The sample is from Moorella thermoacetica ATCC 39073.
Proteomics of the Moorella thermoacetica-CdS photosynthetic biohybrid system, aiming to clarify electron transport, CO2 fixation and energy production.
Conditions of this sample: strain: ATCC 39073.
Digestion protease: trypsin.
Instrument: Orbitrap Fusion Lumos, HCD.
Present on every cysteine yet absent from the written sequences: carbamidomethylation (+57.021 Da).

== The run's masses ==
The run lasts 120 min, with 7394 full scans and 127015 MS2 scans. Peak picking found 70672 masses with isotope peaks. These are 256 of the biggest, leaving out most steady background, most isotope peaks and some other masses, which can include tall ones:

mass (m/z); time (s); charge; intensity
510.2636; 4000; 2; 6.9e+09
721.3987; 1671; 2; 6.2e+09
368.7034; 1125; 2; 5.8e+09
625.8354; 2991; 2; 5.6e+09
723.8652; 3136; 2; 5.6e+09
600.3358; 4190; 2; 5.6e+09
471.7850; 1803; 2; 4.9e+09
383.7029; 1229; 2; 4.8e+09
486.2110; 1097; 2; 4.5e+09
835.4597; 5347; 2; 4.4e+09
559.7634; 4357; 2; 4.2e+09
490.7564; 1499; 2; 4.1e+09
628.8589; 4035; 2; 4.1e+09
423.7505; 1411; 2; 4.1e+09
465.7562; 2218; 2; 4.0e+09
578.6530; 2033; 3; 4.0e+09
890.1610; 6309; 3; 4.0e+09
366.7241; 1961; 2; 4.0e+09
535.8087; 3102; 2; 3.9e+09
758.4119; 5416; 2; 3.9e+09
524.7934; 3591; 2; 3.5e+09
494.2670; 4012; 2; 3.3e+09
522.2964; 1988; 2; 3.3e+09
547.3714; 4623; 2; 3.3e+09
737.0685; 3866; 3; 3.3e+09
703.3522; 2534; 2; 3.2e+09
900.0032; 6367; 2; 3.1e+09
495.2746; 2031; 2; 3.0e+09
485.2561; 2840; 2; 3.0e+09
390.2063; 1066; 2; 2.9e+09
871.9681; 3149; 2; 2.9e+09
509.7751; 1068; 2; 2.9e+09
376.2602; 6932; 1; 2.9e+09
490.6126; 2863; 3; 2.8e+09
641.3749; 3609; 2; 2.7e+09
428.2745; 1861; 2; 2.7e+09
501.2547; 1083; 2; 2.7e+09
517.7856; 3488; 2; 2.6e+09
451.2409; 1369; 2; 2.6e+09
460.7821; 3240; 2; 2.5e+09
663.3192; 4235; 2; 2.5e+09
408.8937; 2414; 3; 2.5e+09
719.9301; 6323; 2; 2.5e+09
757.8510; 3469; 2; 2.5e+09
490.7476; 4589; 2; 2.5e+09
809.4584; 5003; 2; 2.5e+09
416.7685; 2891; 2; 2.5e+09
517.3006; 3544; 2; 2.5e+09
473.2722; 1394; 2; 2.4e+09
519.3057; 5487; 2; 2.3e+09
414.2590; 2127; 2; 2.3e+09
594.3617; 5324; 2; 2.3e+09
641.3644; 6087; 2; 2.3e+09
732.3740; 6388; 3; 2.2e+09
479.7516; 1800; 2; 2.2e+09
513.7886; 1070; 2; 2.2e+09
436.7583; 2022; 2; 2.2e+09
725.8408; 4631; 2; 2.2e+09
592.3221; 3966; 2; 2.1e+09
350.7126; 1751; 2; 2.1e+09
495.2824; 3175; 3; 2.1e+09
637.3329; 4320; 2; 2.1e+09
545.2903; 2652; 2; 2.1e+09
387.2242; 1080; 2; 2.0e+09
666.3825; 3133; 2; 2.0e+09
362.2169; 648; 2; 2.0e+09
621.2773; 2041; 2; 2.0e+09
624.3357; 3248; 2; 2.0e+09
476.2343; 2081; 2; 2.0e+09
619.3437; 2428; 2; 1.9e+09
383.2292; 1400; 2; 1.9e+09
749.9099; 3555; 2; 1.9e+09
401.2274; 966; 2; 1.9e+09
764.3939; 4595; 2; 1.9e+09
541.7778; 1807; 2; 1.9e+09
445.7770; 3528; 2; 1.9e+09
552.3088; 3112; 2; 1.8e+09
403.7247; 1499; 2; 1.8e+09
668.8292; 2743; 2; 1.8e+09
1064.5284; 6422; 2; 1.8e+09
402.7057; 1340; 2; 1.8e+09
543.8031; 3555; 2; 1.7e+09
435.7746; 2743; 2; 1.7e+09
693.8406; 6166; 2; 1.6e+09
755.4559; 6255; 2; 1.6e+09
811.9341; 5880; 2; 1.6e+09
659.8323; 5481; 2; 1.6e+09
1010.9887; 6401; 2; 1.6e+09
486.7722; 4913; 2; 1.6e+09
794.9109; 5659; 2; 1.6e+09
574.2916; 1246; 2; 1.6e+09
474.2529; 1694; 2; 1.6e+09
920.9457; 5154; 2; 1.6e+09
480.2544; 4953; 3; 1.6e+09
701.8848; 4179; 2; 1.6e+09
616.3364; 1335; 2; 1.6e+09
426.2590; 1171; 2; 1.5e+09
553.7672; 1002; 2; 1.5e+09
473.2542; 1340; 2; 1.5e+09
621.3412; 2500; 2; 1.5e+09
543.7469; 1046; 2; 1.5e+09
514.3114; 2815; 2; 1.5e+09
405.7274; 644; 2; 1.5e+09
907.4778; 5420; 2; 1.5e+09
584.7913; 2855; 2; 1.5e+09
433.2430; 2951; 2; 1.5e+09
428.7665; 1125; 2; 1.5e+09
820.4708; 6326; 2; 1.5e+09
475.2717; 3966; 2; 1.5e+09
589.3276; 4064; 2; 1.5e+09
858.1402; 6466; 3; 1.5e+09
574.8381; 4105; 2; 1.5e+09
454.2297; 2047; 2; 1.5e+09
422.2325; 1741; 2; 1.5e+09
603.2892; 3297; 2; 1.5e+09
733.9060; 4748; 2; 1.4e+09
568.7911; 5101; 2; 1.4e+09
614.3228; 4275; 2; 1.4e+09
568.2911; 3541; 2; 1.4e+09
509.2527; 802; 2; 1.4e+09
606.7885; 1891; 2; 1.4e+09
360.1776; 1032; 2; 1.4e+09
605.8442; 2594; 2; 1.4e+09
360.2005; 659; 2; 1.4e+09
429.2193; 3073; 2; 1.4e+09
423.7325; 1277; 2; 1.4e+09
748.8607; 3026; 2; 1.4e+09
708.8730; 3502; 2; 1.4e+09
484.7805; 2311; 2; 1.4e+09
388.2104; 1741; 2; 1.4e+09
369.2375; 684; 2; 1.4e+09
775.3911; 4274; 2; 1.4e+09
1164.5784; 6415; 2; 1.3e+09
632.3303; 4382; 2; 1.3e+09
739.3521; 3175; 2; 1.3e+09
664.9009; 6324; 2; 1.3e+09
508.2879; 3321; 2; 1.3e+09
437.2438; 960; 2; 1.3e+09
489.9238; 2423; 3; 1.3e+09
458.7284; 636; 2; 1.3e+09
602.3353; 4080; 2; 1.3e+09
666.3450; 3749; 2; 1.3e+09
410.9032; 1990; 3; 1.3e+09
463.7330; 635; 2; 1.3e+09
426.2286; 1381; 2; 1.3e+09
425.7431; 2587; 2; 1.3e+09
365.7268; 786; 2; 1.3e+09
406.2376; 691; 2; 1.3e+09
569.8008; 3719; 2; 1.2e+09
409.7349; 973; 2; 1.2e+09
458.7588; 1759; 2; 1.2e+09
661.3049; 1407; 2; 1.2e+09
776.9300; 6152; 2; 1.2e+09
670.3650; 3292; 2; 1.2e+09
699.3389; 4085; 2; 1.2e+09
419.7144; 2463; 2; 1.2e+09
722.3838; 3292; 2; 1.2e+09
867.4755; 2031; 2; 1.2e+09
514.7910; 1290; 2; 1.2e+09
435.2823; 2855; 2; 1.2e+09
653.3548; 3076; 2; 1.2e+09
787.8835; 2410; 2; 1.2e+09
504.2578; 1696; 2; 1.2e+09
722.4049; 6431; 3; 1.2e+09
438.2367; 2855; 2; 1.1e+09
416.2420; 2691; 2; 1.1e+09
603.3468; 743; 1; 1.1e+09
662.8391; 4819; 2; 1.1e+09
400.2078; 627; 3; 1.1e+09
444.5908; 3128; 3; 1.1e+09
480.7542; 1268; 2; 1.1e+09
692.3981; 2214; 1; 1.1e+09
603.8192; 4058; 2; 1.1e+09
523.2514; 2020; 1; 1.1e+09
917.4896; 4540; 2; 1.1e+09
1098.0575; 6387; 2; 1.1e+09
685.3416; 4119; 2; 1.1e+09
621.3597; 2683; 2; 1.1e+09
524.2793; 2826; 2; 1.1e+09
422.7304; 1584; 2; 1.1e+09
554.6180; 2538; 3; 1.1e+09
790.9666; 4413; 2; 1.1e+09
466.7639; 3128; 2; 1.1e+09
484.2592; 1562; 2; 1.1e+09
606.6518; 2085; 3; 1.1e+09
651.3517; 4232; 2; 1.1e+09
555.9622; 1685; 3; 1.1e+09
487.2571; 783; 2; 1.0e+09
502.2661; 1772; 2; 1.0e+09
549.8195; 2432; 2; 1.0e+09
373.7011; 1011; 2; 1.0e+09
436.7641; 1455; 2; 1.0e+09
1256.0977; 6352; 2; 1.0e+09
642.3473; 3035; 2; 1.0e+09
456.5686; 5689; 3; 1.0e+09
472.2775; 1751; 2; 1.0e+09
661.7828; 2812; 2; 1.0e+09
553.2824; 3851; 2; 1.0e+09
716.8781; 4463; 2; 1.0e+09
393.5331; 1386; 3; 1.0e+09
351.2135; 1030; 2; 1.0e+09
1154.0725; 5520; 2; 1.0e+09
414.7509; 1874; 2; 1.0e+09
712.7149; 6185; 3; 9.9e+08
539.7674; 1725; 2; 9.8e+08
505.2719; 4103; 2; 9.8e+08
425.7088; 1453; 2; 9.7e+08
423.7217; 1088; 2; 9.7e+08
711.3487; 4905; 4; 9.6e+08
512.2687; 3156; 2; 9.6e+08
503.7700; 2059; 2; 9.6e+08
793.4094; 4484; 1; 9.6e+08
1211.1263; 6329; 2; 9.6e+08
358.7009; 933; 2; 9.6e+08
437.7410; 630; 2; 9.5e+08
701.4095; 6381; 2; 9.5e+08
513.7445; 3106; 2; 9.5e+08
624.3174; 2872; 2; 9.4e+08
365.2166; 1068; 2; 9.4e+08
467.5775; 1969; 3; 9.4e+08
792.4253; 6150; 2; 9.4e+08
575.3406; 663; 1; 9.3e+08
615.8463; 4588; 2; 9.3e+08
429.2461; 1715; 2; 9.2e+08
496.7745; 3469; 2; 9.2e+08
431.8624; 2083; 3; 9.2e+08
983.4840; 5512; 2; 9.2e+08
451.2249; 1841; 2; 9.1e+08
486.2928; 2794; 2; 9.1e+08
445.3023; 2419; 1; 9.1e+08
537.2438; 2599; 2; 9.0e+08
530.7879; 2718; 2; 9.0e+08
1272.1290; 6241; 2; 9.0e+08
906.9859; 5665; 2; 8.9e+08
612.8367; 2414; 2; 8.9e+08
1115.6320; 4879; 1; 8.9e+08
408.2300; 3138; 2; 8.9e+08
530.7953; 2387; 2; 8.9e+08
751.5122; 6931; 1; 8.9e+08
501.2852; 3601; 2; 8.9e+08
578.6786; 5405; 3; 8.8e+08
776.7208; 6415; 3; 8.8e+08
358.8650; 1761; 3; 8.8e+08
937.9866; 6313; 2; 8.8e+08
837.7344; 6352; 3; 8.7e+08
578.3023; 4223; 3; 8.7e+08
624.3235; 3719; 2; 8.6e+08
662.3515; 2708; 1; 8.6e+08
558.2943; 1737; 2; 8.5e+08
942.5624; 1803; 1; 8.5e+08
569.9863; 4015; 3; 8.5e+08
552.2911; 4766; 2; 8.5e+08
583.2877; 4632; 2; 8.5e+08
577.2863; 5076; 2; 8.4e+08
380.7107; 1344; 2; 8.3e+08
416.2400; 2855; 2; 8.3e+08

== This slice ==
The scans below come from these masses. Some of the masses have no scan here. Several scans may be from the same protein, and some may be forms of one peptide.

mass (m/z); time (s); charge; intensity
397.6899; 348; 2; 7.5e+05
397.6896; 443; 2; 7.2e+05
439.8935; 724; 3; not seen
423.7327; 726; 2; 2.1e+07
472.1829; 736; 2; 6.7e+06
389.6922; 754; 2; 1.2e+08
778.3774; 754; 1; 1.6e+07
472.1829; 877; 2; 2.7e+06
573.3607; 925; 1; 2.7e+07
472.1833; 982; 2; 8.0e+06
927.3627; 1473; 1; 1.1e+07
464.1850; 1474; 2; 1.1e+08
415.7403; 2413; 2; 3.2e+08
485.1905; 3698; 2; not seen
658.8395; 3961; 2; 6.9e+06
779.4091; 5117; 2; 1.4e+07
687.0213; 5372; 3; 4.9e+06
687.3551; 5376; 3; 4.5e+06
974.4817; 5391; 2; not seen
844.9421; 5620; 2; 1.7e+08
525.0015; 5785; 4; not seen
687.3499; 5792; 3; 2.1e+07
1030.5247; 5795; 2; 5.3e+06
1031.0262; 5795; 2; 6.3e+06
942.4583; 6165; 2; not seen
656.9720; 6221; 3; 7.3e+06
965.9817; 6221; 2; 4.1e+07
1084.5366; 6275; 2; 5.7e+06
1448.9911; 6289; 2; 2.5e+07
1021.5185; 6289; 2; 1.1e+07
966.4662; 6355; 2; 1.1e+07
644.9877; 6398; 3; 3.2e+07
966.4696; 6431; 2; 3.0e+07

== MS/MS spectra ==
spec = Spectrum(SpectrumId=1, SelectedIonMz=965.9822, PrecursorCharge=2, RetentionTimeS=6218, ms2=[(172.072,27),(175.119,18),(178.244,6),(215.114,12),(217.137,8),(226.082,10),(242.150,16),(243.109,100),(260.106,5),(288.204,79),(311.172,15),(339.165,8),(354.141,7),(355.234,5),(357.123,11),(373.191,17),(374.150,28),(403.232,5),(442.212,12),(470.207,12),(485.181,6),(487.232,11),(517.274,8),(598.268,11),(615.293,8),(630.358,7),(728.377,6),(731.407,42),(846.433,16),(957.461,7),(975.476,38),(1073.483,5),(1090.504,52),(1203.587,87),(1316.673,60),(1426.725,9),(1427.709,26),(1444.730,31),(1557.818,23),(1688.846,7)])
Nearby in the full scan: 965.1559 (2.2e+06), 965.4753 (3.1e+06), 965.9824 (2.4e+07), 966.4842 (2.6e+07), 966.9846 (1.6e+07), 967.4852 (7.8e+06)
Top hit: NGAMLQIIDEDTLNDLR [confident]
Fragment annotation: 172.072 -> b2; 175.119 -> y1; 215.114 -> a3; 226.082 -> b3-NH3; 242.150 -> internal LQ; 243.109 -> b3; 260.106 -> internal GAM; 288.204 -> y2; 355.234 -> internal LQI; 357.123 -> b4-NH3; 373.191 -> internal MLQ; 374.150 -> b4; 403.232 -> y3; 470.207 -> b5-NH3; 487.232 -> b5; 517.274 -> y4; 598.268 -> b6-NH3; 615.293 -> b6; 630.358 -> y5; 728.377 -> b7; 731.407 -> y6; 846.433 -> y7; 957.461 -> precursor-NH3++; 975.476 -> y8; 1073.483 -> y9-NH3; 1090.504 -> y9; 1203.587 -> y10; 1316.673 -> y11; 1426.725 -> y12-H2O; 1427.709 -> y12-NH3; 1444.730 -> y12; 1557.818 -> y13; 1688.846 -> y14

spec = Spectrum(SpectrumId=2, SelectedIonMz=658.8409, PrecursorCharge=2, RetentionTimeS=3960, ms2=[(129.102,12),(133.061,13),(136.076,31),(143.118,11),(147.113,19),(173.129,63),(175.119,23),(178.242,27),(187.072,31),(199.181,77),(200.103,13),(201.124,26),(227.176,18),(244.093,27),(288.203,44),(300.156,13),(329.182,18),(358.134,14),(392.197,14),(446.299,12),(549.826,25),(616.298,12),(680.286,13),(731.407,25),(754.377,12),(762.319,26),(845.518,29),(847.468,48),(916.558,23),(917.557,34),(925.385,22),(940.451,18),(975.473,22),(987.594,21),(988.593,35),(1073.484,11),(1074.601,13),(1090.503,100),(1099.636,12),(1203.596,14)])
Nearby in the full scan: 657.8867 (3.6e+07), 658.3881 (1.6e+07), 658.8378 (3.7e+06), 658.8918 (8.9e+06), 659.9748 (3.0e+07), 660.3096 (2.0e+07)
Relative to scan 1, this peptide measures about 614.28 Da lighter. Recurring here: scan 1's y1, y2, y6, y8, y9 and y10.
Top hit: IIDEDTLNDLR [confident]
Fragment annotation: 175.119 -> y1; 199.181 -> a2; 227.176 -> b2; 288.203 -> y2; 329.182 -> internal TLN; 731.407 -> y6; 975.473 -> y8; 1073.484 -> y9-NH3; 1090.503 -> y9; 1203.596 -> y10

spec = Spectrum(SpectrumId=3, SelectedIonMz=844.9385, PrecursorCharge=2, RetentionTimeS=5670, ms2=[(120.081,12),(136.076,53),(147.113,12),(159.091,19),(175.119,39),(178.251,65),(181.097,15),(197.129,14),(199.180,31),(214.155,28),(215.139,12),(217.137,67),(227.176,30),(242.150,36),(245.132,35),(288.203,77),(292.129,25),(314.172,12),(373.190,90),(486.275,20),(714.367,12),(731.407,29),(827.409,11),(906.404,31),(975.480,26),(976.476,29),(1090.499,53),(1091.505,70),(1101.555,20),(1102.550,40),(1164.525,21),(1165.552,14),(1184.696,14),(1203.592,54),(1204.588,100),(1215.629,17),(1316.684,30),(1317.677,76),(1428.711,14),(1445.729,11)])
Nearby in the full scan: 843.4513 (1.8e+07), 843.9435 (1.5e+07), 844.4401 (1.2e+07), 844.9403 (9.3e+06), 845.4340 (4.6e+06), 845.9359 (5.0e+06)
Against scan 1, this peptide measures about 242.09 Da lighter. The peaks in common include that scan's y1, y2, y6, y8, y9, y10 and y11.
Top hit: MLQIIDEDTLNDLR [fairly confident]
Fragment annotation: 175.119 -> y1; 217.137 -> a2; 245.132 -> b2; 288.203 -> y2; 373.190 -> b3; 486.275 -> b4; 731.407 -> y6; 975.480 -> y8; 976.476 -> y8 isotope; 1090.499 -> y9; 1091.505 -> y9 isotope; 1203.592 -> y10; 1316.684 -> y11

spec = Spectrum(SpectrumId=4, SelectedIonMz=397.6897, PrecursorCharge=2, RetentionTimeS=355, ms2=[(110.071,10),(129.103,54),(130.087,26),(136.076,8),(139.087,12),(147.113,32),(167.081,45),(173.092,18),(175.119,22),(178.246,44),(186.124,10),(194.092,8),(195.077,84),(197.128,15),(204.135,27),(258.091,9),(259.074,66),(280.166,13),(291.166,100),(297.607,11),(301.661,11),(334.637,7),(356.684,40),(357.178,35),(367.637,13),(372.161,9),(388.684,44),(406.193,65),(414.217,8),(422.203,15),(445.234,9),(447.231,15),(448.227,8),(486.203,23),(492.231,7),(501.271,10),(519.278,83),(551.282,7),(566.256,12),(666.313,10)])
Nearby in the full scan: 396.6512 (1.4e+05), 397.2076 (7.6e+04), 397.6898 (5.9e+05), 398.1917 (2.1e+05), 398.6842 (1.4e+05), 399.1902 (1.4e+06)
Top hit: QM[+15.9949]LDSGK [confident]
Fragment annotation: 129.103 -> y1-H2O; 130.087 -> y1-NH3; 147.113 -> y1; 186.124 -> y2-H2O; 204.135 -> y2; 258.091 -> b2-H2O; 259.074 -> b2-NH3; 291.166 -> y3; 372.161 -> b3-NH3; 388.684 -> precursor-H2O++; 406.193 -> y4; 486.203 -> b4-H2O; 501.271 -> y5-H2O; 519.278 -> y5; 666.313 -> y6

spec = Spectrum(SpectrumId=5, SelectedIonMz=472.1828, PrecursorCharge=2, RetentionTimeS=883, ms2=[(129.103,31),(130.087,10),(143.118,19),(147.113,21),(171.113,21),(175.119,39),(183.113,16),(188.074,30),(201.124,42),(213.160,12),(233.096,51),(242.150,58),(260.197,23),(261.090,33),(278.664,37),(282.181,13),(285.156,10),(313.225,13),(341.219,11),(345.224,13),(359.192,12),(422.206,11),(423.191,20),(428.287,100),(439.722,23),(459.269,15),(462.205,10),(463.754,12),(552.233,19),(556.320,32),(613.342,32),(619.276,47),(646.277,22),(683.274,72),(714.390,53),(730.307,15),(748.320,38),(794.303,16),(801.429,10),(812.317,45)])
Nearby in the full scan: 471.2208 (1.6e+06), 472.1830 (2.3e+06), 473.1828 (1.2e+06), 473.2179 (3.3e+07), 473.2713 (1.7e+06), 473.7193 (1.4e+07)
Top hit: MEMEM[+15.9949]EK [confident]
Fragment annotation: 129.103 -> y1-H2O; 130.087 -> y1-NH3; 147.113 -> y1; 233.096 -> a2; 261.090 -> b2; 359.192 -> y3-CH4SO; 423.191 -> y3; 552.233 -> y4; 619.276 -> y5-CH4SO; 683.274 -> y5; 748.320 -> y6-CH4SO; 794.303 -> y6-H2O; 812.317 -> y6
Another precursor seems to contribute: EVTGPGVQR (2+), giving 175.119 -> y1; 459.269 -> y4; 556.320 -> y5; 613.342 -> y6; 714.390 -> y7

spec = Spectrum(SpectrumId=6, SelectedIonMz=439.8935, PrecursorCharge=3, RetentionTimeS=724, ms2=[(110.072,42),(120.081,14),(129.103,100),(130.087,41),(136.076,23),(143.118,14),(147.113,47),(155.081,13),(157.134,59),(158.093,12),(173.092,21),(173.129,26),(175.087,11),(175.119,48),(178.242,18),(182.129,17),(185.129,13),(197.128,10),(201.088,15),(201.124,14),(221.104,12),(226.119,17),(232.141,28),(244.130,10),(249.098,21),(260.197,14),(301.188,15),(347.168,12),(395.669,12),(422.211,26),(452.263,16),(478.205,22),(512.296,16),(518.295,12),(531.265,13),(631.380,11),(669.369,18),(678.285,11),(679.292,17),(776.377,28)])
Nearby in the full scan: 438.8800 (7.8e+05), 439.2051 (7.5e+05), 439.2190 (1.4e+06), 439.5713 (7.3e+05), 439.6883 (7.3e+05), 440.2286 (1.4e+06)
Top hit: AINDKGSENEIK [fairly confident]
Fragment annotation: 129.103 -> y1-H2O; 130.087 -> y1-NH3; 147.113 -> y1; 157.134 -> a2; 185.129 -> b2; 260.197 -> y2; 776.377 -> y7

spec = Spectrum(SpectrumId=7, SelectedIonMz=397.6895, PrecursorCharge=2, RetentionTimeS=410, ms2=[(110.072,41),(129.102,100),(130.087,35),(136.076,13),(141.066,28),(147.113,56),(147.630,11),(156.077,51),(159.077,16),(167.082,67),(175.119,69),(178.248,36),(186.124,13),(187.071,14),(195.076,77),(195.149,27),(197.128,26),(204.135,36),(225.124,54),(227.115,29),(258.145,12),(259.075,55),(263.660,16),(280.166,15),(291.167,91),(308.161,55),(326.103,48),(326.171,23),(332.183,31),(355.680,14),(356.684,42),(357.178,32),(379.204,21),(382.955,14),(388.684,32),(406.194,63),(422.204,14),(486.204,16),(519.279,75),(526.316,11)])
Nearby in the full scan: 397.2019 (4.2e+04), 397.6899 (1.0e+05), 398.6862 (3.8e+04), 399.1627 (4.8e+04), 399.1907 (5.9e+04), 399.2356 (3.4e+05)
The same precursor as scan 4. Recurring here: that scan's y1, y2, y3, y4 and y5.
Top hit: QM[+15.9949]LDSGK [confident]
Fragment annotation: 129.102 -> y1-H2O; 130.087 -> y1-NH3; 147.113 -> y1; 186.124 -> y2-H2O; 204.135 -> y2; 259.075 -> b2-NH3; 291.167 -> y3; 388.684 -> precursor-H2O++; 406.194 -> y4; 486.204 -> b4-H2O; 519.279 -> y5

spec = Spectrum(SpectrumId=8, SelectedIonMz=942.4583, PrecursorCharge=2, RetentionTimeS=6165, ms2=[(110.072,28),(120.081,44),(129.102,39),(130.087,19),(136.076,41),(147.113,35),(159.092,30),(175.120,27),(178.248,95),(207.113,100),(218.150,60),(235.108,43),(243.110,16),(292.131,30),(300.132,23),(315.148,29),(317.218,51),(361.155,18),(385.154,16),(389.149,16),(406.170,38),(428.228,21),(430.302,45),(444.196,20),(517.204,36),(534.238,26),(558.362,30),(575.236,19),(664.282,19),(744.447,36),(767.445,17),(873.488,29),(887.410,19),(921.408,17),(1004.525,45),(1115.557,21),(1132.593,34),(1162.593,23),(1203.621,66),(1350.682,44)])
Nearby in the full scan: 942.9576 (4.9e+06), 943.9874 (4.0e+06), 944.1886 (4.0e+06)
Top hit: SFGNQFAQMEWQIVAK [confident]
Fragment annotation: 120.081 -> imm(F); 129.102 -> y1-H2O; 130.087 -> y1-NH3; 147.113 -> y1; 159.092 -> imm(W); 207.113 -> a2; 218.150 -> y2; 235.108 -> b2; 243.110 -> internal NQ; 292.131 -> b3; 300.132 -> internal GNQ; 315.148 -> internal WQ; 317.218 -> y3; 389.149 -> b4-NH3; 406.170 -> b4; 428.228 -> internal WQI; 430.302 -> y4; 517.204 -> b5-NH3; 534.238 -> b5; 558.362 -> y5; 664.282 -> b6-NH3; 744.447 -> y6; 873.488 -> y7; 1004.525 -> y8; 1115.557 -> y9-NH3; 1132.593 -> y9; 1203.621 -> y10; 1350.682 -> y11

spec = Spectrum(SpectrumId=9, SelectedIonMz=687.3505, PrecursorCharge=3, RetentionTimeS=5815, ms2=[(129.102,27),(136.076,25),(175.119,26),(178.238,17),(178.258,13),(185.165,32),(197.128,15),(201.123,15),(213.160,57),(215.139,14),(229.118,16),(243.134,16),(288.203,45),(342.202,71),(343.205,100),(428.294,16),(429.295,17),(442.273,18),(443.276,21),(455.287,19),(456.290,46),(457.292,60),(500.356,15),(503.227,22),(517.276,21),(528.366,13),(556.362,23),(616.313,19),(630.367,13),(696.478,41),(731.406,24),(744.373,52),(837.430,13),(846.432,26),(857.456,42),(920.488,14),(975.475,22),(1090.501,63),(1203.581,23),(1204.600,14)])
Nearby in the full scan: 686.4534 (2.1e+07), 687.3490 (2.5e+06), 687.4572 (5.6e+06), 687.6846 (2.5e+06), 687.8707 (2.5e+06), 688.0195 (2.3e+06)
Compared with scan 1, the neutral mass is about 129.08 Da heavier. Recurring here: that scan's y1, y2, y4, y6, y7, y8, y9 and y10. Moved by the same mass: that scan's b4 to 503.227 (b5 here), b5 to 616.313 (b6 here), b6 to 744.373 (b7 here), b7 to 857.456 (b8 here).
Top hit: KN[+0.9840]GAMLQIIDEDTLNDLR [fairly confident]
Fragment annotation: 175.119 -> y1; 288.203 -> y2; 342.202 -> internal IID; 503.227 -> b5; 517.276 -> y4; 616.313 -> b6; 731.406 -> y6; 744.373 -> b7; 846.432 -> y7; 857.456 -> b8; 975.475 -> y8; 1090.501 -> y9; 1203.581 -> y10

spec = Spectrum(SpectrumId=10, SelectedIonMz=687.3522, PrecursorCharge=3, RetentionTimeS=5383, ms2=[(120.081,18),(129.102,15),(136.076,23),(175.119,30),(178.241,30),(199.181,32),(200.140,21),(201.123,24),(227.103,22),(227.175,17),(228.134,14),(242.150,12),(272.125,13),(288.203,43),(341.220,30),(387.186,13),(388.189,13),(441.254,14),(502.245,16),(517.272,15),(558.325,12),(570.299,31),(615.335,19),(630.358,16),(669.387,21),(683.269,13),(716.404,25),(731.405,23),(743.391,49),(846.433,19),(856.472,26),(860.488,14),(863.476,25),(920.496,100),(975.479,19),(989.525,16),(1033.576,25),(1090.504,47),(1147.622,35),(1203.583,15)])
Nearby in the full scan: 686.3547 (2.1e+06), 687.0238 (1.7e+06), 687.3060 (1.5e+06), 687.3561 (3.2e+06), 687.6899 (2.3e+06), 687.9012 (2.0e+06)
Top hit: KNGAMLQIIDEDTLNDLR selected as M+1 [fairly confident]
Fragment annotation: 175.119 -> y1; 288.203 -> y2; 502.245 -> b5; 517.272 -> y4; 615.335 -> b6; 630.358 -> y5; 731.405 -> y6; 743.391 -> b7; 846.433 -> y7; 856.472 -> b8; 975.479 -> y8; 1090.504 -> y9; 1203.583 -> y10

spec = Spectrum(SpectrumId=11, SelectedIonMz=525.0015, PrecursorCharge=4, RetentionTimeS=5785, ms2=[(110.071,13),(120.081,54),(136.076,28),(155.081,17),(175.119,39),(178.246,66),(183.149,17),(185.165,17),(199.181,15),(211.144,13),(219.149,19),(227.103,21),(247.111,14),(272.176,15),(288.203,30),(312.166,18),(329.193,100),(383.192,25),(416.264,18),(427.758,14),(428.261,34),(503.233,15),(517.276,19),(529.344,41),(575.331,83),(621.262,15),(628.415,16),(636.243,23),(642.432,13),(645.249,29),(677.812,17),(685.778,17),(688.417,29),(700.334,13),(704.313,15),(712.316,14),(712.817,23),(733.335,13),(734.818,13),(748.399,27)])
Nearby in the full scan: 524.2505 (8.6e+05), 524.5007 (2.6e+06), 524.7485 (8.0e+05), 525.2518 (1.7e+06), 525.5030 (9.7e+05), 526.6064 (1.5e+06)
Top hit: KNGAMLQIIDEDTLNDLR + a calcium ion in place of two protons (+37.947 Da) (site open) [tentative]
Fragment annotation: 175.119 -> y1; 288.203 -> y2; 517.276 -> y4; 677.812 -> y11++; 733.335 -> y12-NH3++

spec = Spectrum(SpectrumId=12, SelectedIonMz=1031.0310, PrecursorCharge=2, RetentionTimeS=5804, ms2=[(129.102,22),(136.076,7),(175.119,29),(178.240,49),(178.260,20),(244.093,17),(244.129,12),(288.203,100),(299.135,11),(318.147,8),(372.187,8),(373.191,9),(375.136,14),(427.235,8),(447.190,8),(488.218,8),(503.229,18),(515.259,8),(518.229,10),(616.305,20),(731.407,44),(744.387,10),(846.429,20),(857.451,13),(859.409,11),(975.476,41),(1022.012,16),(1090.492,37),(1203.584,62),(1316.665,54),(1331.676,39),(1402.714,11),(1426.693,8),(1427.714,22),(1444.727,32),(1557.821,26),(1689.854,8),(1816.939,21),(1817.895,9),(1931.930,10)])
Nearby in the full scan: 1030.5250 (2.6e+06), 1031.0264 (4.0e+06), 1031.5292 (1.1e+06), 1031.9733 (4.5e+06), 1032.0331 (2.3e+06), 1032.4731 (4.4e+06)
Top hit: KN[+0.9840]GAMLQIIDEDTLNDLR selected as M+1 [fairly confident]
Fragment annotation: 175.119 -> y1; 244.093 -> internal N[+0.9840]GA; 244.129 -> b2; 288.203 -> y2; 372.187 -> b4; 373.191 -> internal MLQ; 503.229 -> b5; 616.305 -> b6; 731.407 -> y6; 846.429 -> y7; 857.451 -> b8; 975.476 -> y8; 1022.012 -> precursor-NH3++; 1090.492 -> y9; 1203.584 -> y10; 1316.665 -> y11; 1426.693 -> y12-H2O; 1427.714 -> y12-NH3; 1444.727 -> y12; 1557.821 -> y13; 1931.930 -> y17

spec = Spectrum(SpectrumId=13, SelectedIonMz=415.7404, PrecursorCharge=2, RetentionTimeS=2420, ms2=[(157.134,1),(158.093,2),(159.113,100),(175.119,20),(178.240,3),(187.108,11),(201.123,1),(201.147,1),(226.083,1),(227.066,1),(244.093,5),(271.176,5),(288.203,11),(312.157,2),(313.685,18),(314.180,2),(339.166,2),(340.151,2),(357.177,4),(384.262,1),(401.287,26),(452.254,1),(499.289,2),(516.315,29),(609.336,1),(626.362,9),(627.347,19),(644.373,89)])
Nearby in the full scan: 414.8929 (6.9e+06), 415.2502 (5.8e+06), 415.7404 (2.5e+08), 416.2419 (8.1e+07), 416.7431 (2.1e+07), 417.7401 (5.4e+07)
Top hit: SVQDILR [confident]
Fragment annotation: 158.093 -> y1-NH3; 159.113 -> a2; 175.119 -> y1; 187.108 -> b2; 244.093 -> internal QD; 271.176 -> y2-NH3; 288.203 -> y2; 313.685 -> y5-H2O++; 314.180 -> y5-NH3++; 357.177 -> internal QDI; 384.262 -> y3-NH3; 401.287 -> y3; 499.289 -> y4-NH3; 516.315 -> y4; 626.362 -> y5-H2O; 627.347 -> y5-NH3; 644.373 -> y5

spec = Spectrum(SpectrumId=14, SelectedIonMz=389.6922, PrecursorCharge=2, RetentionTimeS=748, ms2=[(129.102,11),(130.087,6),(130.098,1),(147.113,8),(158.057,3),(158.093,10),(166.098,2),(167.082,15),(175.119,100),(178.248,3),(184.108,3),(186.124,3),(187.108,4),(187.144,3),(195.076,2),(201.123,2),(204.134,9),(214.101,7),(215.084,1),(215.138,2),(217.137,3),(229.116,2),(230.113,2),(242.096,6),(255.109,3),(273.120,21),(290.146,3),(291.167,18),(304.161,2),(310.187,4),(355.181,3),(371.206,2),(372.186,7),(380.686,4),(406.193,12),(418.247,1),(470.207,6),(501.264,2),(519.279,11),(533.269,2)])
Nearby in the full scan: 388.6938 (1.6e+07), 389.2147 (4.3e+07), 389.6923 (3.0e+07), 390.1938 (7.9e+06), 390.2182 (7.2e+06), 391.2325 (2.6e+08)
Relative to scan 7, the neutral mass is about 15.99 Da lighter. The peaks in common include that scan's y1, y2, y3, y4 and y5.
Top hit: QMLDSGK [confident]
Fragment annotation: 129.102 -> y1-H2O; 130.087 -> y1-NH3; 147.113 -> y1; 186.124 -> y2-H2O; 187.108 -> y2-NH3; 204.134 -> y2; 242.096 -> b2-H2O; 291.167 -> y3; 355.181 -> b3-H2O; 380.686 -> precursor-H2O++; 406.193 -> y4; 470.207 -> b4-H2O; 501.264 -> y5-H2O; 519.279 -> y5

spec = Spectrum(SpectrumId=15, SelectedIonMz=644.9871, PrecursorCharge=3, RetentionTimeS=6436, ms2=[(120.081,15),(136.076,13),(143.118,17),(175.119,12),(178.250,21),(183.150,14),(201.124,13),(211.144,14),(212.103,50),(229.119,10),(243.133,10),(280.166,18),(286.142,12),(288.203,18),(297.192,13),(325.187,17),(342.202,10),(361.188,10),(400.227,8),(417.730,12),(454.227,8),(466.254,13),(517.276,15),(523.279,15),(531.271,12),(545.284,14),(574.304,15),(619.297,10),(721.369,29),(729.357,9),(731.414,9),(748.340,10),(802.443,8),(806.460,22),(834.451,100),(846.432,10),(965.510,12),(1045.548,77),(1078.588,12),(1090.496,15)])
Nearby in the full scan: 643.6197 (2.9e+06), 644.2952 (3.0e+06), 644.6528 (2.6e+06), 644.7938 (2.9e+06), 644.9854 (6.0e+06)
Top hit: N[+0.9840]GAMLQIIDEDTLNDLR selected as M+1 [leaning]
Fragment annotation: 175.119 -> y1; 288.203 -> y2; 517.276 -> y4; 729.357 -> b7; 731.414 -> y6; 846.432 -> y7; 1090.496 -> y9

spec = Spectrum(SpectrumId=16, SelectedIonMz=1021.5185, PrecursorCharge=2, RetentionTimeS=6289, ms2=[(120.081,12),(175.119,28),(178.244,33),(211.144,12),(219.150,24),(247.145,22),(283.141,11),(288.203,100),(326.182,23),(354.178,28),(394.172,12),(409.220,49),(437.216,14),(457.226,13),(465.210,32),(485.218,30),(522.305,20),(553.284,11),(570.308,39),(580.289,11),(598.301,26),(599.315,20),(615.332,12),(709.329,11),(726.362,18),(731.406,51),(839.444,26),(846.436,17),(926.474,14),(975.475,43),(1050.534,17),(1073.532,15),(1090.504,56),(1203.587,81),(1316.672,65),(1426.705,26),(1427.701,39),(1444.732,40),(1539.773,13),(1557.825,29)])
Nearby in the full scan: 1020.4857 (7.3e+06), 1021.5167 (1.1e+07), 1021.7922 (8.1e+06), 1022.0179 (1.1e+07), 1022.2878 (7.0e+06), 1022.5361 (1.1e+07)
Top hit: KN[-17.0265]GAMLQIIDEDTLNDLR [tentative]
Fragment annotation: 175.119 -> y1; 283.141 -> b3; 288.203 -> y2; 326.182 -> a4; 354.178 -> b4; 457.226 -> a5; 485.218 -> b5; 570.308 -> a6; 580.289 -> b6-H2O; 598.301 -> b6; 709.329 -> b7-NH3; 726.362 -> b7; 731.406 -> y6; 839.444 -> b8; 846.436 -> y7; 975.475 -> y8; 1050.534 -> b10-NH3; 1090.504 -> y9; 1203.587 -> y10; 1316.672 -> y11; 1427.701 -> y12-NH3; 1444.732 -> y12; 1557.825 -> y13

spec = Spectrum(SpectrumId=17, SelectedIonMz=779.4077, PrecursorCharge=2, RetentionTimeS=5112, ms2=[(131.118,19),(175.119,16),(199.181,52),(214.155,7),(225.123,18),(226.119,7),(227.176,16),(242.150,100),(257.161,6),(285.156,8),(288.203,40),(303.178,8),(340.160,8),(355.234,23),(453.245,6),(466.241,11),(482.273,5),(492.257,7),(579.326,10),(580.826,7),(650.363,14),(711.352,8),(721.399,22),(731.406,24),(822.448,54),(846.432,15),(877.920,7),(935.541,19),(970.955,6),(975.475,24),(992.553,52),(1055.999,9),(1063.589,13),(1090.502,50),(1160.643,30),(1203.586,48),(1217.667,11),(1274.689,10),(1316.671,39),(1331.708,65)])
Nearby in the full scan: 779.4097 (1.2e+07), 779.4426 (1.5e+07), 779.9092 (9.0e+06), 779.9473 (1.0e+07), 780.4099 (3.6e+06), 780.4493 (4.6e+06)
Compared with scan 3, this peptide measures about 131.06 Da lighter. Recurring here: that scan's y1, y2, y6, y8, y9, y10 and y11.
Top hit: LQIIDEDTLNDLR [confident]
Fragment annotation: 175.119 -> y1; 199.181 -> internal II-CO; 214.155 -> a2; 225.123 -> b2-NH3; 227.176 -> internal II; 242.150 -> b2; 288.203 -> y2; 355.234 -> b3; 731.406 -> y6; 846.432 -> y7; 975.475 -> y8; 1090.502 -> y9; 1203.586 -> y10; 1316.671 -> y11

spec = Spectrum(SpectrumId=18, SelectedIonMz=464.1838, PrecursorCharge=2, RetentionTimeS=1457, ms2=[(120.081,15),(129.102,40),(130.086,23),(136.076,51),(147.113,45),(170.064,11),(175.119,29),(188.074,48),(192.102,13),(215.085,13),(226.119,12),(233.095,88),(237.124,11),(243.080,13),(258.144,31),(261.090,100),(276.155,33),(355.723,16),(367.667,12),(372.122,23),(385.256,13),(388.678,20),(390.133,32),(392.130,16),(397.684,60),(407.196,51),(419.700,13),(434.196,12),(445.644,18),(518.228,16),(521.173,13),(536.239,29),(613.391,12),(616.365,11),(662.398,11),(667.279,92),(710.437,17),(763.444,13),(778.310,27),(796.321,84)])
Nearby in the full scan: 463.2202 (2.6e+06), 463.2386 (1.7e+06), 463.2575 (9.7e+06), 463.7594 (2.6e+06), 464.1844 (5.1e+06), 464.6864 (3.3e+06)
Compared with scan 5, the neutral mass is about 16.00 Da lighter. Recurring here: scan 5's b2 and y1. Shifted by that mass: that scan's y3 to 407.196, y4 to 536.239, y5 to 667.279, y6 to 796.321.
Top hit: MEMEMEK [confident]
Fragment annotation: 129.102 -> y1-H2O; 130.086 -> y1-NH3; 147.113 -> y1; 233.095 -> a2; 243.080 -> b2-H2O; 258.144 -> y2-H2O; 261.090 -> b2; 276.155 -> y2; 372.122 -> internal EME-H2O; 390.133 -> internal EME; 392.130 -> b3; 407.196 -> y3; 518.228 -> y4-H2O; 521.173 -> b4; 536.239 -> y4; 667.279 -> y5; 778.310 -> y6-H2O; 796.321 -> y6

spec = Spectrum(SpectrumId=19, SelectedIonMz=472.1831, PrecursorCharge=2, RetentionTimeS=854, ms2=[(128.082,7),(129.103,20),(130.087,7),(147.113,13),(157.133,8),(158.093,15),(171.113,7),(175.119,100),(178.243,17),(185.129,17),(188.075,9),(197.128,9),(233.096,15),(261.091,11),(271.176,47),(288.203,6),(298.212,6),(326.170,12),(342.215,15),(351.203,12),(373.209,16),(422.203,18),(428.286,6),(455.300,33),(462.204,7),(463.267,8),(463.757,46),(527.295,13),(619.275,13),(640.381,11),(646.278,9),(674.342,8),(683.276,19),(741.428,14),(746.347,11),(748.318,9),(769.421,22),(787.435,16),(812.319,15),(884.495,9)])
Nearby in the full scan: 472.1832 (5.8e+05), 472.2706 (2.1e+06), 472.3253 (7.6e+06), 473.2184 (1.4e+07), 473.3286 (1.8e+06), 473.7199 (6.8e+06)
The same precursor as scan 5 and at about the same time. The peaks in common include that scan's b2, y1, y5 and y6.
Top hit: MEMEM[+15.9949]EK [tentative]; alternatively MEM[+15.9949]EMEK [doubtful]
Localization is not certain.
Fragment annotation (first sequence): 129.103 -> y1-H2O; 130.087 -> y1-NH3; 147.113 -> y1; 233.096 -> a2; 261.091 -> b2; 619.275 -> y5-CH4SO; 683.276 -> y5; 748.318 -> y6-CH4SO; 812.319 -> y6

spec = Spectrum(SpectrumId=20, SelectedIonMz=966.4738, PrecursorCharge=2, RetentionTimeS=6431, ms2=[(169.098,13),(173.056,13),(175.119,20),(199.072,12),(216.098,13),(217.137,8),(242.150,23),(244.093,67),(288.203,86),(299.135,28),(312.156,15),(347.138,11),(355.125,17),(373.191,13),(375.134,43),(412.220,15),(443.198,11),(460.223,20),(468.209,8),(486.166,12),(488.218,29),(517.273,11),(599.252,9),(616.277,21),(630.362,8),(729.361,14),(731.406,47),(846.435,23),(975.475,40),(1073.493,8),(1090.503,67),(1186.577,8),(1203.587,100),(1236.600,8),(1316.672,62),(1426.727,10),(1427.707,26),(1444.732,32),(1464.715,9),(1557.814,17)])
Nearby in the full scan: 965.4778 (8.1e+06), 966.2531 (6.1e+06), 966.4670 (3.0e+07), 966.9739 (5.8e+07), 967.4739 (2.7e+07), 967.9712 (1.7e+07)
Compared with scan 1, the neutral mass is about 0.98 Da heavier. Recurring here: that scan's y6, y7, y8, y9, y10, y11, y12 and y13. Moved by the same mass: that scan's b2 to 173.056, b3 to 244.093, b4 to 375.134, b5 to 488.218, b6 to 616.277.
Top hit: N[+0.9840]GAMLQIIDEDTLNDLR [confident]
Fragment annotation: 173.056 -> b2; 175.119 -> y1; 216.098 -> a3; 242.150 -> internal LQ; 244.093 -> b3; 288.203 -> y2; 347.138 -> a4; 373.191 -> internal MLQ; 375.134 -> b4; 460.223 -> a5; 488.218 -> b5; 517.273 -> y4; 599.252 -> b6-NH3; 616.277 -> b6; 630.362 -> y5; 729.361 -> b7; 731.406 -> y6; 846.435 -> y7; 975.475 -> y8; 1090.503 -> y9; 1203.587 -> y10; 1316.672 -> y11; 1426.727 -> y12-H2O; 1427.707 -> y12-NH3; 1444.732 -> y12; 1557.814 -> y13

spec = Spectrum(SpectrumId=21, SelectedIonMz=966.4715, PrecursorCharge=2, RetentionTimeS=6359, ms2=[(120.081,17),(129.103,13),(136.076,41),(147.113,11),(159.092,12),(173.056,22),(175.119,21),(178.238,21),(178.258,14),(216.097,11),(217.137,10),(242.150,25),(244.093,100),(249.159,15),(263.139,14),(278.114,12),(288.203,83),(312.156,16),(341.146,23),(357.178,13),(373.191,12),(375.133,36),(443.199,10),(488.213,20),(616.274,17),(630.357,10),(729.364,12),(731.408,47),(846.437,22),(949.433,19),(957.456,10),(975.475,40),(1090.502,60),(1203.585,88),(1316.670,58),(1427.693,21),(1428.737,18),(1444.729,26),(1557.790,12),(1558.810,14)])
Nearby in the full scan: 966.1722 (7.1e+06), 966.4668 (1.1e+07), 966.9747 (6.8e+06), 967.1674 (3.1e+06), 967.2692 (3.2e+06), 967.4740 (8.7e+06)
Same precursor as scan 20. Shared peaks include that scan's y5, y6, y7, y8, y9, y10, y11 and y12.
Top hit: N[+0.9840]GAMLQIIDEDTLNDLR [confident]
Fragment annotation: 173.056 -> b2; 175.119 -> y1; 216.097 -> a3; 242.150 -> internal LQ; 244.093 -> b3; 288.203 -> y2; 373.191 -> internal MLQ; 375.133 -> b4; 488.213 -> b5; 616.274 -> b6; 630.357 -> y5; 729.364 -> b7; 731.408 -> y6; 846.437 -> y7; 975.475 -> y8; 1090.502 -> y9; 1203.585 -> y10; 1316.670 -> y11; 1427.693 -> y12-NH3; 1444.729 -> y12

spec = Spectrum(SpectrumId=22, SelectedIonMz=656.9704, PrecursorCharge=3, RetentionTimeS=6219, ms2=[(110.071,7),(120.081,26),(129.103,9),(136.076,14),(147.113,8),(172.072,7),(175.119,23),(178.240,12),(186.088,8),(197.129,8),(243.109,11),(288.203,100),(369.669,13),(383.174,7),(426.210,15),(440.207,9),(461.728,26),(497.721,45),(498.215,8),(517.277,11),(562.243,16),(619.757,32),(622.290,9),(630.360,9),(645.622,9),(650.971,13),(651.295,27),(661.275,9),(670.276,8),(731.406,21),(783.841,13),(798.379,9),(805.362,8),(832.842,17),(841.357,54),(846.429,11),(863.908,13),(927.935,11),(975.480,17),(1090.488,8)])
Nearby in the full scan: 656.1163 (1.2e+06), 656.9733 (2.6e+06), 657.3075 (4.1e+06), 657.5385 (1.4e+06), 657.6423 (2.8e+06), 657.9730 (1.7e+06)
Against scan 1, the neutral mass is about 37.94 Da heavier. Shared peaks include that scan's b3, y1, y2, y4, y5, y6, y7 and y8.
Top hit: NGAMLQIIDEDTLNDLR with a calcium ion in place of two protons (+37.947 Da) (unlocalised) [fairly confident]
Fragment annotation: 172.072 -> b2; 175.119 -> y1; 243.109 -> b3; 288.203 -> y2; 517.277 -> y4; 630.360 -> y5; 650.971 -> precursor-H2O+++; 651.295 -> precursor-NH3+++; 731.406 -> y6; 798.379 -> y13++; 846.429 -> y7; 863.908 -> y14++; 927.935 -> y16++; 975.480 -> y8

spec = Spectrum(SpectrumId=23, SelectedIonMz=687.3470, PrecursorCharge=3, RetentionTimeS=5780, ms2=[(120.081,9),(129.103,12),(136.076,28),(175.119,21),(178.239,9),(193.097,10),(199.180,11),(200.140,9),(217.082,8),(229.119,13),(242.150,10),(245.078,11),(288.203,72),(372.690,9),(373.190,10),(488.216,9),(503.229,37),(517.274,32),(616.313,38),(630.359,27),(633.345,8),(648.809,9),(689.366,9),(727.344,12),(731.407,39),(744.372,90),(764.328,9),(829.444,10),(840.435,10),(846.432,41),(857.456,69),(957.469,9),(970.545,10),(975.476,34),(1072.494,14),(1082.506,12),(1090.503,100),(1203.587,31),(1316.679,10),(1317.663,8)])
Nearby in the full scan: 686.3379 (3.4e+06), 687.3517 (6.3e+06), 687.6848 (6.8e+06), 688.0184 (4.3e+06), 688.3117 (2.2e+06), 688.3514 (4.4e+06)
Same precursor as scan 9. Shared peaks include that scan's y1, y2, y4, y6, y7, y8, y9 and y10.
Top hit: KN[+0.9840]GAMLQIIDEDTLNDLR [fairly confident]
Fragment annotation: 175.119 -> y1; 217.082 -> internal DT; 229.119 -> internal ID; 242.150 -> internal LQ; 245.078 -> internal DE; 288.203 -> y2; 372.690 -> b7++; 373.190 -> internal MLQ; 503.229 -> b5; 517.274 -> y4; 616.313 -> b6; 630.359 -> y5; 727.344 -> b7-NH3; 731.407 -> y6; 744.372 -> b7; 840.435 -> b8-NH3; 846.432 -> y7; 857.456 -> b8; 957.469 -> y8-H2O; 970.545 -> b9; 975.476 -> y8; 1072.494 -> y9-H2O; 1090.503 -> y9; 1203.587 -> y10; 1316.679 -> y11

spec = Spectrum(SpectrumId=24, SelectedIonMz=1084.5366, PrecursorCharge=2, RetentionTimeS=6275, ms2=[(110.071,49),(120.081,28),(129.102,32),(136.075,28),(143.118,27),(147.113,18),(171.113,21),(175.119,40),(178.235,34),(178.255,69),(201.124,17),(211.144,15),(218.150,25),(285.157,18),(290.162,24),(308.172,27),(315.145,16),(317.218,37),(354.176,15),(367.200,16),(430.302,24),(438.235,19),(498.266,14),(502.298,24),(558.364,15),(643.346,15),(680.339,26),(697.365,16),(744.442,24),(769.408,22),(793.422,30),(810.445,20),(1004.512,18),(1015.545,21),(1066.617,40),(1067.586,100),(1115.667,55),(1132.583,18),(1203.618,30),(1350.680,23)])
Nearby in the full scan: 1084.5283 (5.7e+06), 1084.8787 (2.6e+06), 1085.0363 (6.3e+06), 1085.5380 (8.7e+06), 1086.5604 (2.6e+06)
Compared with scan 8, this peptide measures about 284.16 Da heavier. Shared peaks include that scan's y2, y3, y4, y5, y6, y9, y10 and y11.
Top hit: AVNSFGNQFAQMEWQIVAK [confident]
Fragment annotation: 120.081 -> imm(F); 129.102 -> y1-H2O; 143.118 -> a2; 147.113 -> y1; 171.113 -> b2; 201.124 -> y2-NH3; 218.150 -> y2; 285.157 -> b3; 317.218 -> y3; 354.176 -> b4-H2O; 430.302 -> y4; 558.364 -> y5; 744.442 -> y6; 1132.583 -> y9; 1203.618 -> y10; 1350.680 -> y11

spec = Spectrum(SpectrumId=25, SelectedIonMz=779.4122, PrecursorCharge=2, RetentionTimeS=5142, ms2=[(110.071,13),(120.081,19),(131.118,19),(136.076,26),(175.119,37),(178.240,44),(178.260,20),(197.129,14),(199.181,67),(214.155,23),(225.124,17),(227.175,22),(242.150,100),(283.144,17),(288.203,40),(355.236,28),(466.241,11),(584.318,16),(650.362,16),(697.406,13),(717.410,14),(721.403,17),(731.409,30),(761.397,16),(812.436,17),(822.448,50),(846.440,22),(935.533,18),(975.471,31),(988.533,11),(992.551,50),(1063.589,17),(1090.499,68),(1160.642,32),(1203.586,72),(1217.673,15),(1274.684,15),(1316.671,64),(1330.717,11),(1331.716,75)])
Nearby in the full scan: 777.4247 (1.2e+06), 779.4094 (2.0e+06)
The same precursor as scan 17 and at about the same time. The peaks in common include scan 17's y1, y2, y6, y7, y8, y9, y10 and y11.
Top hit: LQIIDEDTLNDLR [confident]
Fragment annotation: 175.119 -> y1; 199.181 -> internal II-CO; 214.155 -> a2; 225.124 -> b2-NH3; 227.175 -> internal II; 242.150 -> b2; 288.203 -> y2; 355.236 -> b3; 731.409 -> y6; 846.440 -> y7; 975.471 -> y8; 1090.499 -> y9; 1203.586 -> y10; 1316.671 -> y11

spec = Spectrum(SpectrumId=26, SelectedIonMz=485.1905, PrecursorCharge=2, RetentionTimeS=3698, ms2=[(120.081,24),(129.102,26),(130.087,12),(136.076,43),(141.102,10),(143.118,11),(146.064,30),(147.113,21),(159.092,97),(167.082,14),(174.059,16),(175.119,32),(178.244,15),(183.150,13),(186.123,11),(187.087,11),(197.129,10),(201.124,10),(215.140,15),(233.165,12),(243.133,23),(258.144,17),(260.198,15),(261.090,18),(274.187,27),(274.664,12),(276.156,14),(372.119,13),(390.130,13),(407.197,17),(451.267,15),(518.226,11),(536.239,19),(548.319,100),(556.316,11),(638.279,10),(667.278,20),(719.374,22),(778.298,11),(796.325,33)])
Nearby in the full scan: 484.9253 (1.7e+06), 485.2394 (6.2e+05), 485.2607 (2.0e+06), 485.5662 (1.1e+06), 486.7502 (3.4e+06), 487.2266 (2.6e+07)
Against scan 18, this peptide measures about 42.01 Da heavier. Recurring here: that scan's y1, y2, y3, y4, y5 and y6.
Top hit: [+42.0106]-MEMEMEK [confident]
Fragment annotation: 129.102 -> y1-H2O; 130.087 -> y1-NH3; 146.064 -> a1; 147.113 -> y1; 174.059 -> b1; 258.144 -> y2-H2O; 276.156 -> y2; 390.130 -> internal EME; 407.197 -> y3; 518.226 -> y4-H2O; 536.239 -> y4; 667.278 -> y5; 796.325 -> y6

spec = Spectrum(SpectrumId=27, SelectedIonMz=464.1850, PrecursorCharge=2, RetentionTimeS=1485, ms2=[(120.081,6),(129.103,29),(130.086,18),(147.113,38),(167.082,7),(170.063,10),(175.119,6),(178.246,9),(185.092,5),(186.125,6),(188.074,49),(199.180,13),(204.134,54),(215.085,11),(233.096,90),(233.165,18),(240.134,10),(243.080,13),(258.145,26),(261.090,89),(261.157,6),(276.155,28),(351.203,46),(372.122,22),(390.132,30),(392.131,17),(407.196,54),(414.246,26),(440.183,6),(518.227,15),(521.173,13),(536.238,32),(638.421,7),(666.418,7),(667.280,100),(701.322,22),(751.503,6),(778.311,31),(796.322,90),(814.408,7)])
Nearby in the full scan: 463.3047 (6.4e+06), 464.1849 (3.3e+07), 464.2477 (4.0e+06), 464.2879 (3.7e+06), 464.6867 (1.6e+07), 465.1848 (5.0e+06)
Same precursor as scan 18 and at about the same time. The peaks in common include scan 18's b3, b4, y1, y2, y3, y4, y5 and y6.
Top hit: MEMEMEK [confident]
Fragment annotation: 129.103 -> y1-H2O; 130.086 -> y1-NH3; 147.113 -> y1; 233.096 -> a2; 243.080 -> b2-H2O; 258.145 -> y2-H2O; 261.090 -> b2; 276.155 -> y2; 372.122 -> internal EME-H2O; 390.132 -> internal EME; 392.131 -> b3; 407.196 -> y3; 518.227 -> y4-H2O; 521.173 -> b4; 536.238 -> y4; 667.280 -> y5; 778.311 -> y6-H2O; 796.322 -> y6

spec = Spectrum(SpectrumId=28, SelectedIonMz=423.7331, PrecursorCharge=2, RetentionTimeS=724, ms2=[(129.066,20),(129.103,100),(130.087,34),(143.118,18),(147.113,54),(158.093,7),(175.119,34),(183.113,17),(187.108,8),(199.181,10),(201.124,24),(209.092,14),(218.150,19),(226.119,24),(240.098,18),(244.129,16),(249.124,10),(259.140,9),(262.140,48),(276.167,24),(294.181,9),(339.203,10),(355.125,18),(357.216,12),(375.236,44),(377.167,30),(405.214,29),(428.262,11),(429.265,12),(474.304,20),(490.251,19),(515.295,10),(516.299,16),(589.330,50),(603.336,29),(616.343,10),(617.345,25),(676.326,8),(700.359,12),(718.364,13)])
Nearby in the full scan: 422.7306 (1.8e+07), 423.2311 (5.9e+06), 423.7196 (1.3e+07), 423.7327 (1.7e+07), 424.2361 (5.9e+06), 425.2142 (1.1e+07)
Top hit: DKLIDDK [confident]
Fragment annotation: 129.103 -> y1-H2O; 130.087 -> y1-NH3; 147.113 -> y1; 226.119 -> b2-H2O; 244.129 -> b2; 262.140 -> y2; 339.203 -> b3-H2O; 357.216 -> b3; 377.167 -> y3; 490.251 -> y4; 603.336 -> y5; 700.359 -> b6

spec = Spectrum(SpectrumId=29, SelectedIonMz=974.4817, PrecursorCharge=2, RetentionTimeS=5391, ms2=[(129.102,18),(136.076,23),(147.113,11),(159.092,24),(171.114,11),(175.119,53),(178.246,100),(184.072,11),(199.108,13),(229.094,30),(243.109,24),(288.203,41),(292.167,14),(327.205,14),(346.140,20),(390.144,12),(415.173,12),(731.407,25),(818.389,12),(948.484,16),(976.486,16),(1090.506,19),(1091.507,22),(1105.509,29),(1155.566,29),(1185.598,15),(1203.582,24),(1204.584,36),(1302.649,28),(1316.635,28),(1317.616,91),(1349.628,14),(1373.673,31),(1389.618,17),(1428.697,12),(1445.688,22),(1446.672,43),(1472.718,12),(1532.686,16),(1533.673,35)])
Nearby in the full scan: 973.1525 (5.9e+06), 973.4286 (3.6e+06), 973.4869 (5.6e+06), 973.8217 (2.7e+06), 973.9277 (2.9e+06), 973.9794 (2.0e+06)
Top hit: NGAM[+15.9949]LQIIDEDTLNDLR selected as M+1 [confident]
Fragment annotation: 175.119 -> y1; 243.109 -> b3; 288.203 -> y2; 390.144 -> b4; 731.407 -> y6; 1090.506 -> y9; 1091.507 -> y9 isotope; 1185.598 -> y10-H2O; 1203.582 -> y10; 1204.584 -> y10 isotope; 1317.616 -> b12

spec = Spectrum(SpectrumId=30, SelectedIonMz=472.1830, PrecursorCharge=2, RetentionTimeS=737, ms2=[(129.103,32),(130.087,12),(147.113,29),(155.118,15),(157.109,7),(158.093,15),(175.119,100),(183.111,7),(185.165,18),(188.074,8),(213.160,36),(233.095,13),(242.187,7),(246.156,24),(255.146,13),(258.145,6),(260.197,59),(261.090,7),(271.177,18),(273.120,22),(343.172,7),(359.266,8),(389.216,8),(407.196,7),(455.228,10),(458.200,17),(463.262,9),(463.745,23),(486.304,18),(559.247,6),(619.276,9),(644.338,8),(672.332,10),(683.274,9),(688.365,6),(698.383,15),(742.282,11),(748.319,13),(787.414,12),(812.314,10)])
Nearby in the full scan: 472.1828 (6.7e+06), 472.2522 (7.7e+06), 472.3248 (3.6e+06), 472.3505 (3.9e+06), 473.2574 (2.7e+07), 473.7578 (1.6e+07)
The same precursor as scan 5, but 2 min earlier. A modification may sit on another residue here, which would move the fragments between the two sites. The peaks in common include scan 5's b2, y1, y5 and y6.
Top hit: MEM[+15.9949]EMEK [fairly confident]
Fragment annotation: 129.103 -> y1-H2O; 130.087 -> y1-NH3; 147.113 -> y1; 233.095 -> a2; 258.145 -> y2-H2O; 261.090 -> b2; 407.196 -> y3; 619.276 -> y5-CH4SO; 683.274 -> y5; 748.319 -> y6-CH4SO; 812.314 -> y6
Another precursor seems to contribute: RADDTLPR (2+), giving 175.119 -> y1; 343.172 -> b3; 458.200 -> b4; 486.304 -> y4; 559.247 -> b5; 672.332 -> b6

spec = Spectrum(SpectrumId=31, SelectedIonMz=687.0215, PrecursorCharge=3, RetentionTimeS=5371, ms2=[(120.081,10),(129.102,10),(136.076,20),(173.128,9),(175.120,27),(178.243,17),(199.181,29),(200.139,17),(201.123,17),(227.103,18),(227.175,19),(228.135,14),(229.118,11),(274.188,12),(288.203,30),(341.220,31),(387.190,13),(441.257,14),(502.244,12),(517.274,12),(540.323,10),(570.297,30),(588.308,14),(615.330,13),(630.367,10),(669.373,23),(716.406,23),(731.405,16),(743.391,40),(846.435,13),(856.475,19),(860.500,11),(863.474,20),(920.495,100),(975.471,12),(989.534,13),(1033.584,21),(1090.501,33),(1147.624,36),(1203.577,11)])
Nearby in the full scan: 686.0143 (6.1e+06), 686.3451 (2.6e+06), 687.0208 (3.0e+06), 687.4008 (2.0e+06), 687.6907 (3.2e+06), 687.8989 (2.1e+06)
Relative to scan 23, the neutral mass is about 0.98 Da lighter. Shared peaks include scan 23's y1, y2, y4, y6, y7, y8, y9 and y10. Shifted by that mass: that scan's b5 to 502.244, b6 to 615.330, b7 to 743.391, b8 to 856.475.
Top hit: KNGAMLQIIDEDTLNDLR [confident]
Fragment annotation: 175.120 -> y1; 288.203 -> y2; 502.244 -> b5; 517.274 -> y4; 615.330 -> b6; 731.405 -> y6; 743.391 -> b7; 846.435 -> y7; 856.475 -> b8; 975.471 -> y8; 1090.501 -> y9; 1203.577 -> y10
Another precursor seems to contribute: LINIGFGNIVSAR (2+), giving 227.175 -> b2; 341.220 -> b3; 716.406 -> y7; 863.474 -> y8; 920.495 -> y9; 1033.584 -> y10; 1147.624 -> y11

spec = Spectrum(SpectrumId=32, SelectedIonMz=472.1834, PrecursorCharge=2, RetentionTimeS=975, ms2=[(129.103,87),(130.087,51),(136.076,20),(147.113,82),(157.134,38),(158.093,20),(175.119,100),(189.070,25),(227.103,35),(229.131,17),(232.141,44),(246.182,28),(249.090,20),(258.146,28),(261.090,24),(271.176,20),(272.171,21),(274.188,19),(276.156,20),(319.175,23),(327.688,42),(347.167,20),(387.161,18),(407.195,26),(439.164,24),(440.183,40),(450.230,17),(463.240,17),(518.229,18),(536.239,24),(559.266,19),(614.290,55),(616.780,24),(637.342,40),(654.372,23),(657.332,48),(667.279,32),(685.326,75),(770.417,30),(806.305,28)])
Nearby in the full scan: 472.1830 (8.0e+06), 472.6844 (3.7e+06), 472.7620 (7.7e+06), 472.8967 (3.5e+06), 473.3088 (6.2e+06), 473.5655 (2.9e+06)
Against scan 27, this peptide measures about 16.00 Da heavier. Recurring here: that scan's y1, y2, y3, y4 and y5.
Top hit: M[+15.9949]EMEMEK [leaning]; alternatively MEM[+15.9949]EMEK [doubtful]
Localization is not certain.
Fragment annotation (first sequence): 129.103 -> y1-H2O; 130.087 -> y1-NH3; 147.113 -> y1; 249.090 -> a2; 258.146 -> y2-H2O; 276.156 -> y2; 407.195 -> y3; 440.183 -> precursor-CH4SO++; 518.229 -> y4-H2O; 536.239 -> y4; 667.279 -> y5

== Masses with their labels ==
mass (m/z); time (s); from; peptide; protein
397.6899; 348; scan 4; QM[+15.9949]LDSGK; Uncharacterized protein (Q2RLN8)
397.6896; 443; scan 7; QM[+15.9949]LDSGK; Uncharacterized protein (Q2RLN8)
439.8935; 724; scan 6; AINDKGSENEIK; Uncharacterized protein (Q2RLN8)
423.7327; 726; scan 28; DKLIDDK; Uncharacterized protein (Q2RLN8)
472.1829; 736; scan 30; MEM[+15.9949]EMEK; Uncharacterized protein (Q2RLN8)
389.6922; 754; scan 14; QMLDSGK; Uncharacterized protein (Q2RLN8)
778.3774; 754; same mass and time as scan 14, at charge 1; QMLDSGK; Uncharacterized protein (Q2RLN8)
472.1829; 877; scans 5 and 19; MEMEM[+15.9949]EK; Uncharacterized protein (Q2RLN8)
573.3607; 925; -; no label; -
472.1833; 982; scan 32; M[+15.9949]EMEMEK (site uncertain); Uncharacterized protein (Q2RLN8)
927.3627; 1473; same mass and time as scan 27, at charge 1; MEMEMEK; Uncharacterized protein (Q2RLN8)
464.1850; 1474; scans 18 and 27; MEMEMEK; Uncharacterized protein (Q2RLN8)
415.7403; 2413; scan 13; SVQDILR; Uncharacterized protein (Q2RLN8)
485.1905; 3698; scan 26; [+42.0106]-MEMEMEK; Uncharacterized protein (Q2RLN8)
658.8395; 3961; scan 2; IIDEDTLNDLR; Uncharacterized protein (Q2RLN8)
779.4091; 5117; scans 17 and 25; LQIIDEDTLNDLR; Uncharacterized protein (Q2RLN8)
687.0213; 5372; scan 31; KNGAMLQIIDEDTLNDLR; Uncharacterized protein (Q2RLN8)
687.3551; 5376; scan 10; KNGAMLQIIDEDTLNDLR selected as M+1; Uncharacterized protein (Q2RLN8)
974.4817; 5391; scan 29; NGAM[+15.9949]LQIIDEDTLNDLR selected as M+1; Uncharacterized protein (Q2RLN8)
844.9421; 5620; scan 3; MLQIIDEDTLNDLR; Uncharacterized protein (Q2RLN8)
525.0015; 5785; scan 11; KNGAMLQIIDEDTLNDLR plus a calcium ion in place of two protons (+37.947 Da), site not determined (only a guess); Uncharacterized protein (Q2RLN8), if the peptide is right
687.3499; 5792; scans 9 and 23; KN[+0.9840]GAMLQIIDEDTLNDLR; Uncharacterized protein (Q2RLN8)
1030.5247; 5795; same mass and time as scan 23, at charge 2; KN[+0.9840]GAMLQIIDEDTLNDLR; Uncharacterized protein (Q2RLN8)
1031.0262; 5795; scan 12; KN[+0.9840]GAMLQIIDEDTLNDLR selected as M+1; Uncharacterized protein (Q2RLN8)
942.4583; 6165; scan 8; SFGNQFAQMEWQIVAK; Uncharacterized protein (Q2RLN8)
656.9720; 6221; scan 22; NGAMLQIIDEDTLNDLR and a calcium ion in place of two protons (+37.947 Da), position not fixed by the fragments; Uncharacterized protein (Q2RLN8)
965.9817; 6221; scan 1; NGAMLQIIDEDTLNDLR; Uncharacterized protein (Q2RLN8)
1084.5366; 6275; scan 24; AVNSFGNQFAQMEWQIVAK; Uncharacterized protein (Q2RLN8)
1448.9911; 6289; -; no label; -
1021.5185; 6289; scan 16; KN[-17.0265]GAMLQIIDEDTLNDLR (only a guess); Uncharacterized protein (Q2RLN8), if the peptide is right
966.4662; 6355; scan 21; N[+0.9840]GAMLQIIDEDTLNDLR; Uncharacterized protein (Q2RLN8)
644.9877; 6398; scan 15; N[+0.9840]GAMLQIIDEDTLNDLR selected as M+1 (uncertain); Uncharacterized protein (Q2RLN8), if the peptide is right
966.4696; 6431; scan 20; N[+0.9840]GAMLQIIDEDTLNDLR; Uncharacterized protein (Q2RLN8)

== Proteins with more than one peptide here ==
- Scans 1, 2, 3, 4, 5, 6, 7, 8, 9, 10, 12, 13, 14, 17, 18, 19, 20, 21, 22, 23, 24, 25, 26, 27, 28, 29, 30, 31 and 32: 12 peptides of Uncharacterized protein (Moth_0317, Q2RLN8). These scans cover residues 1-7, 17-23, 30-47, 60-66, 71-82, 91-97 and 105-123 of its 200 residues. Scans 11, 15 and 16 may belong here too.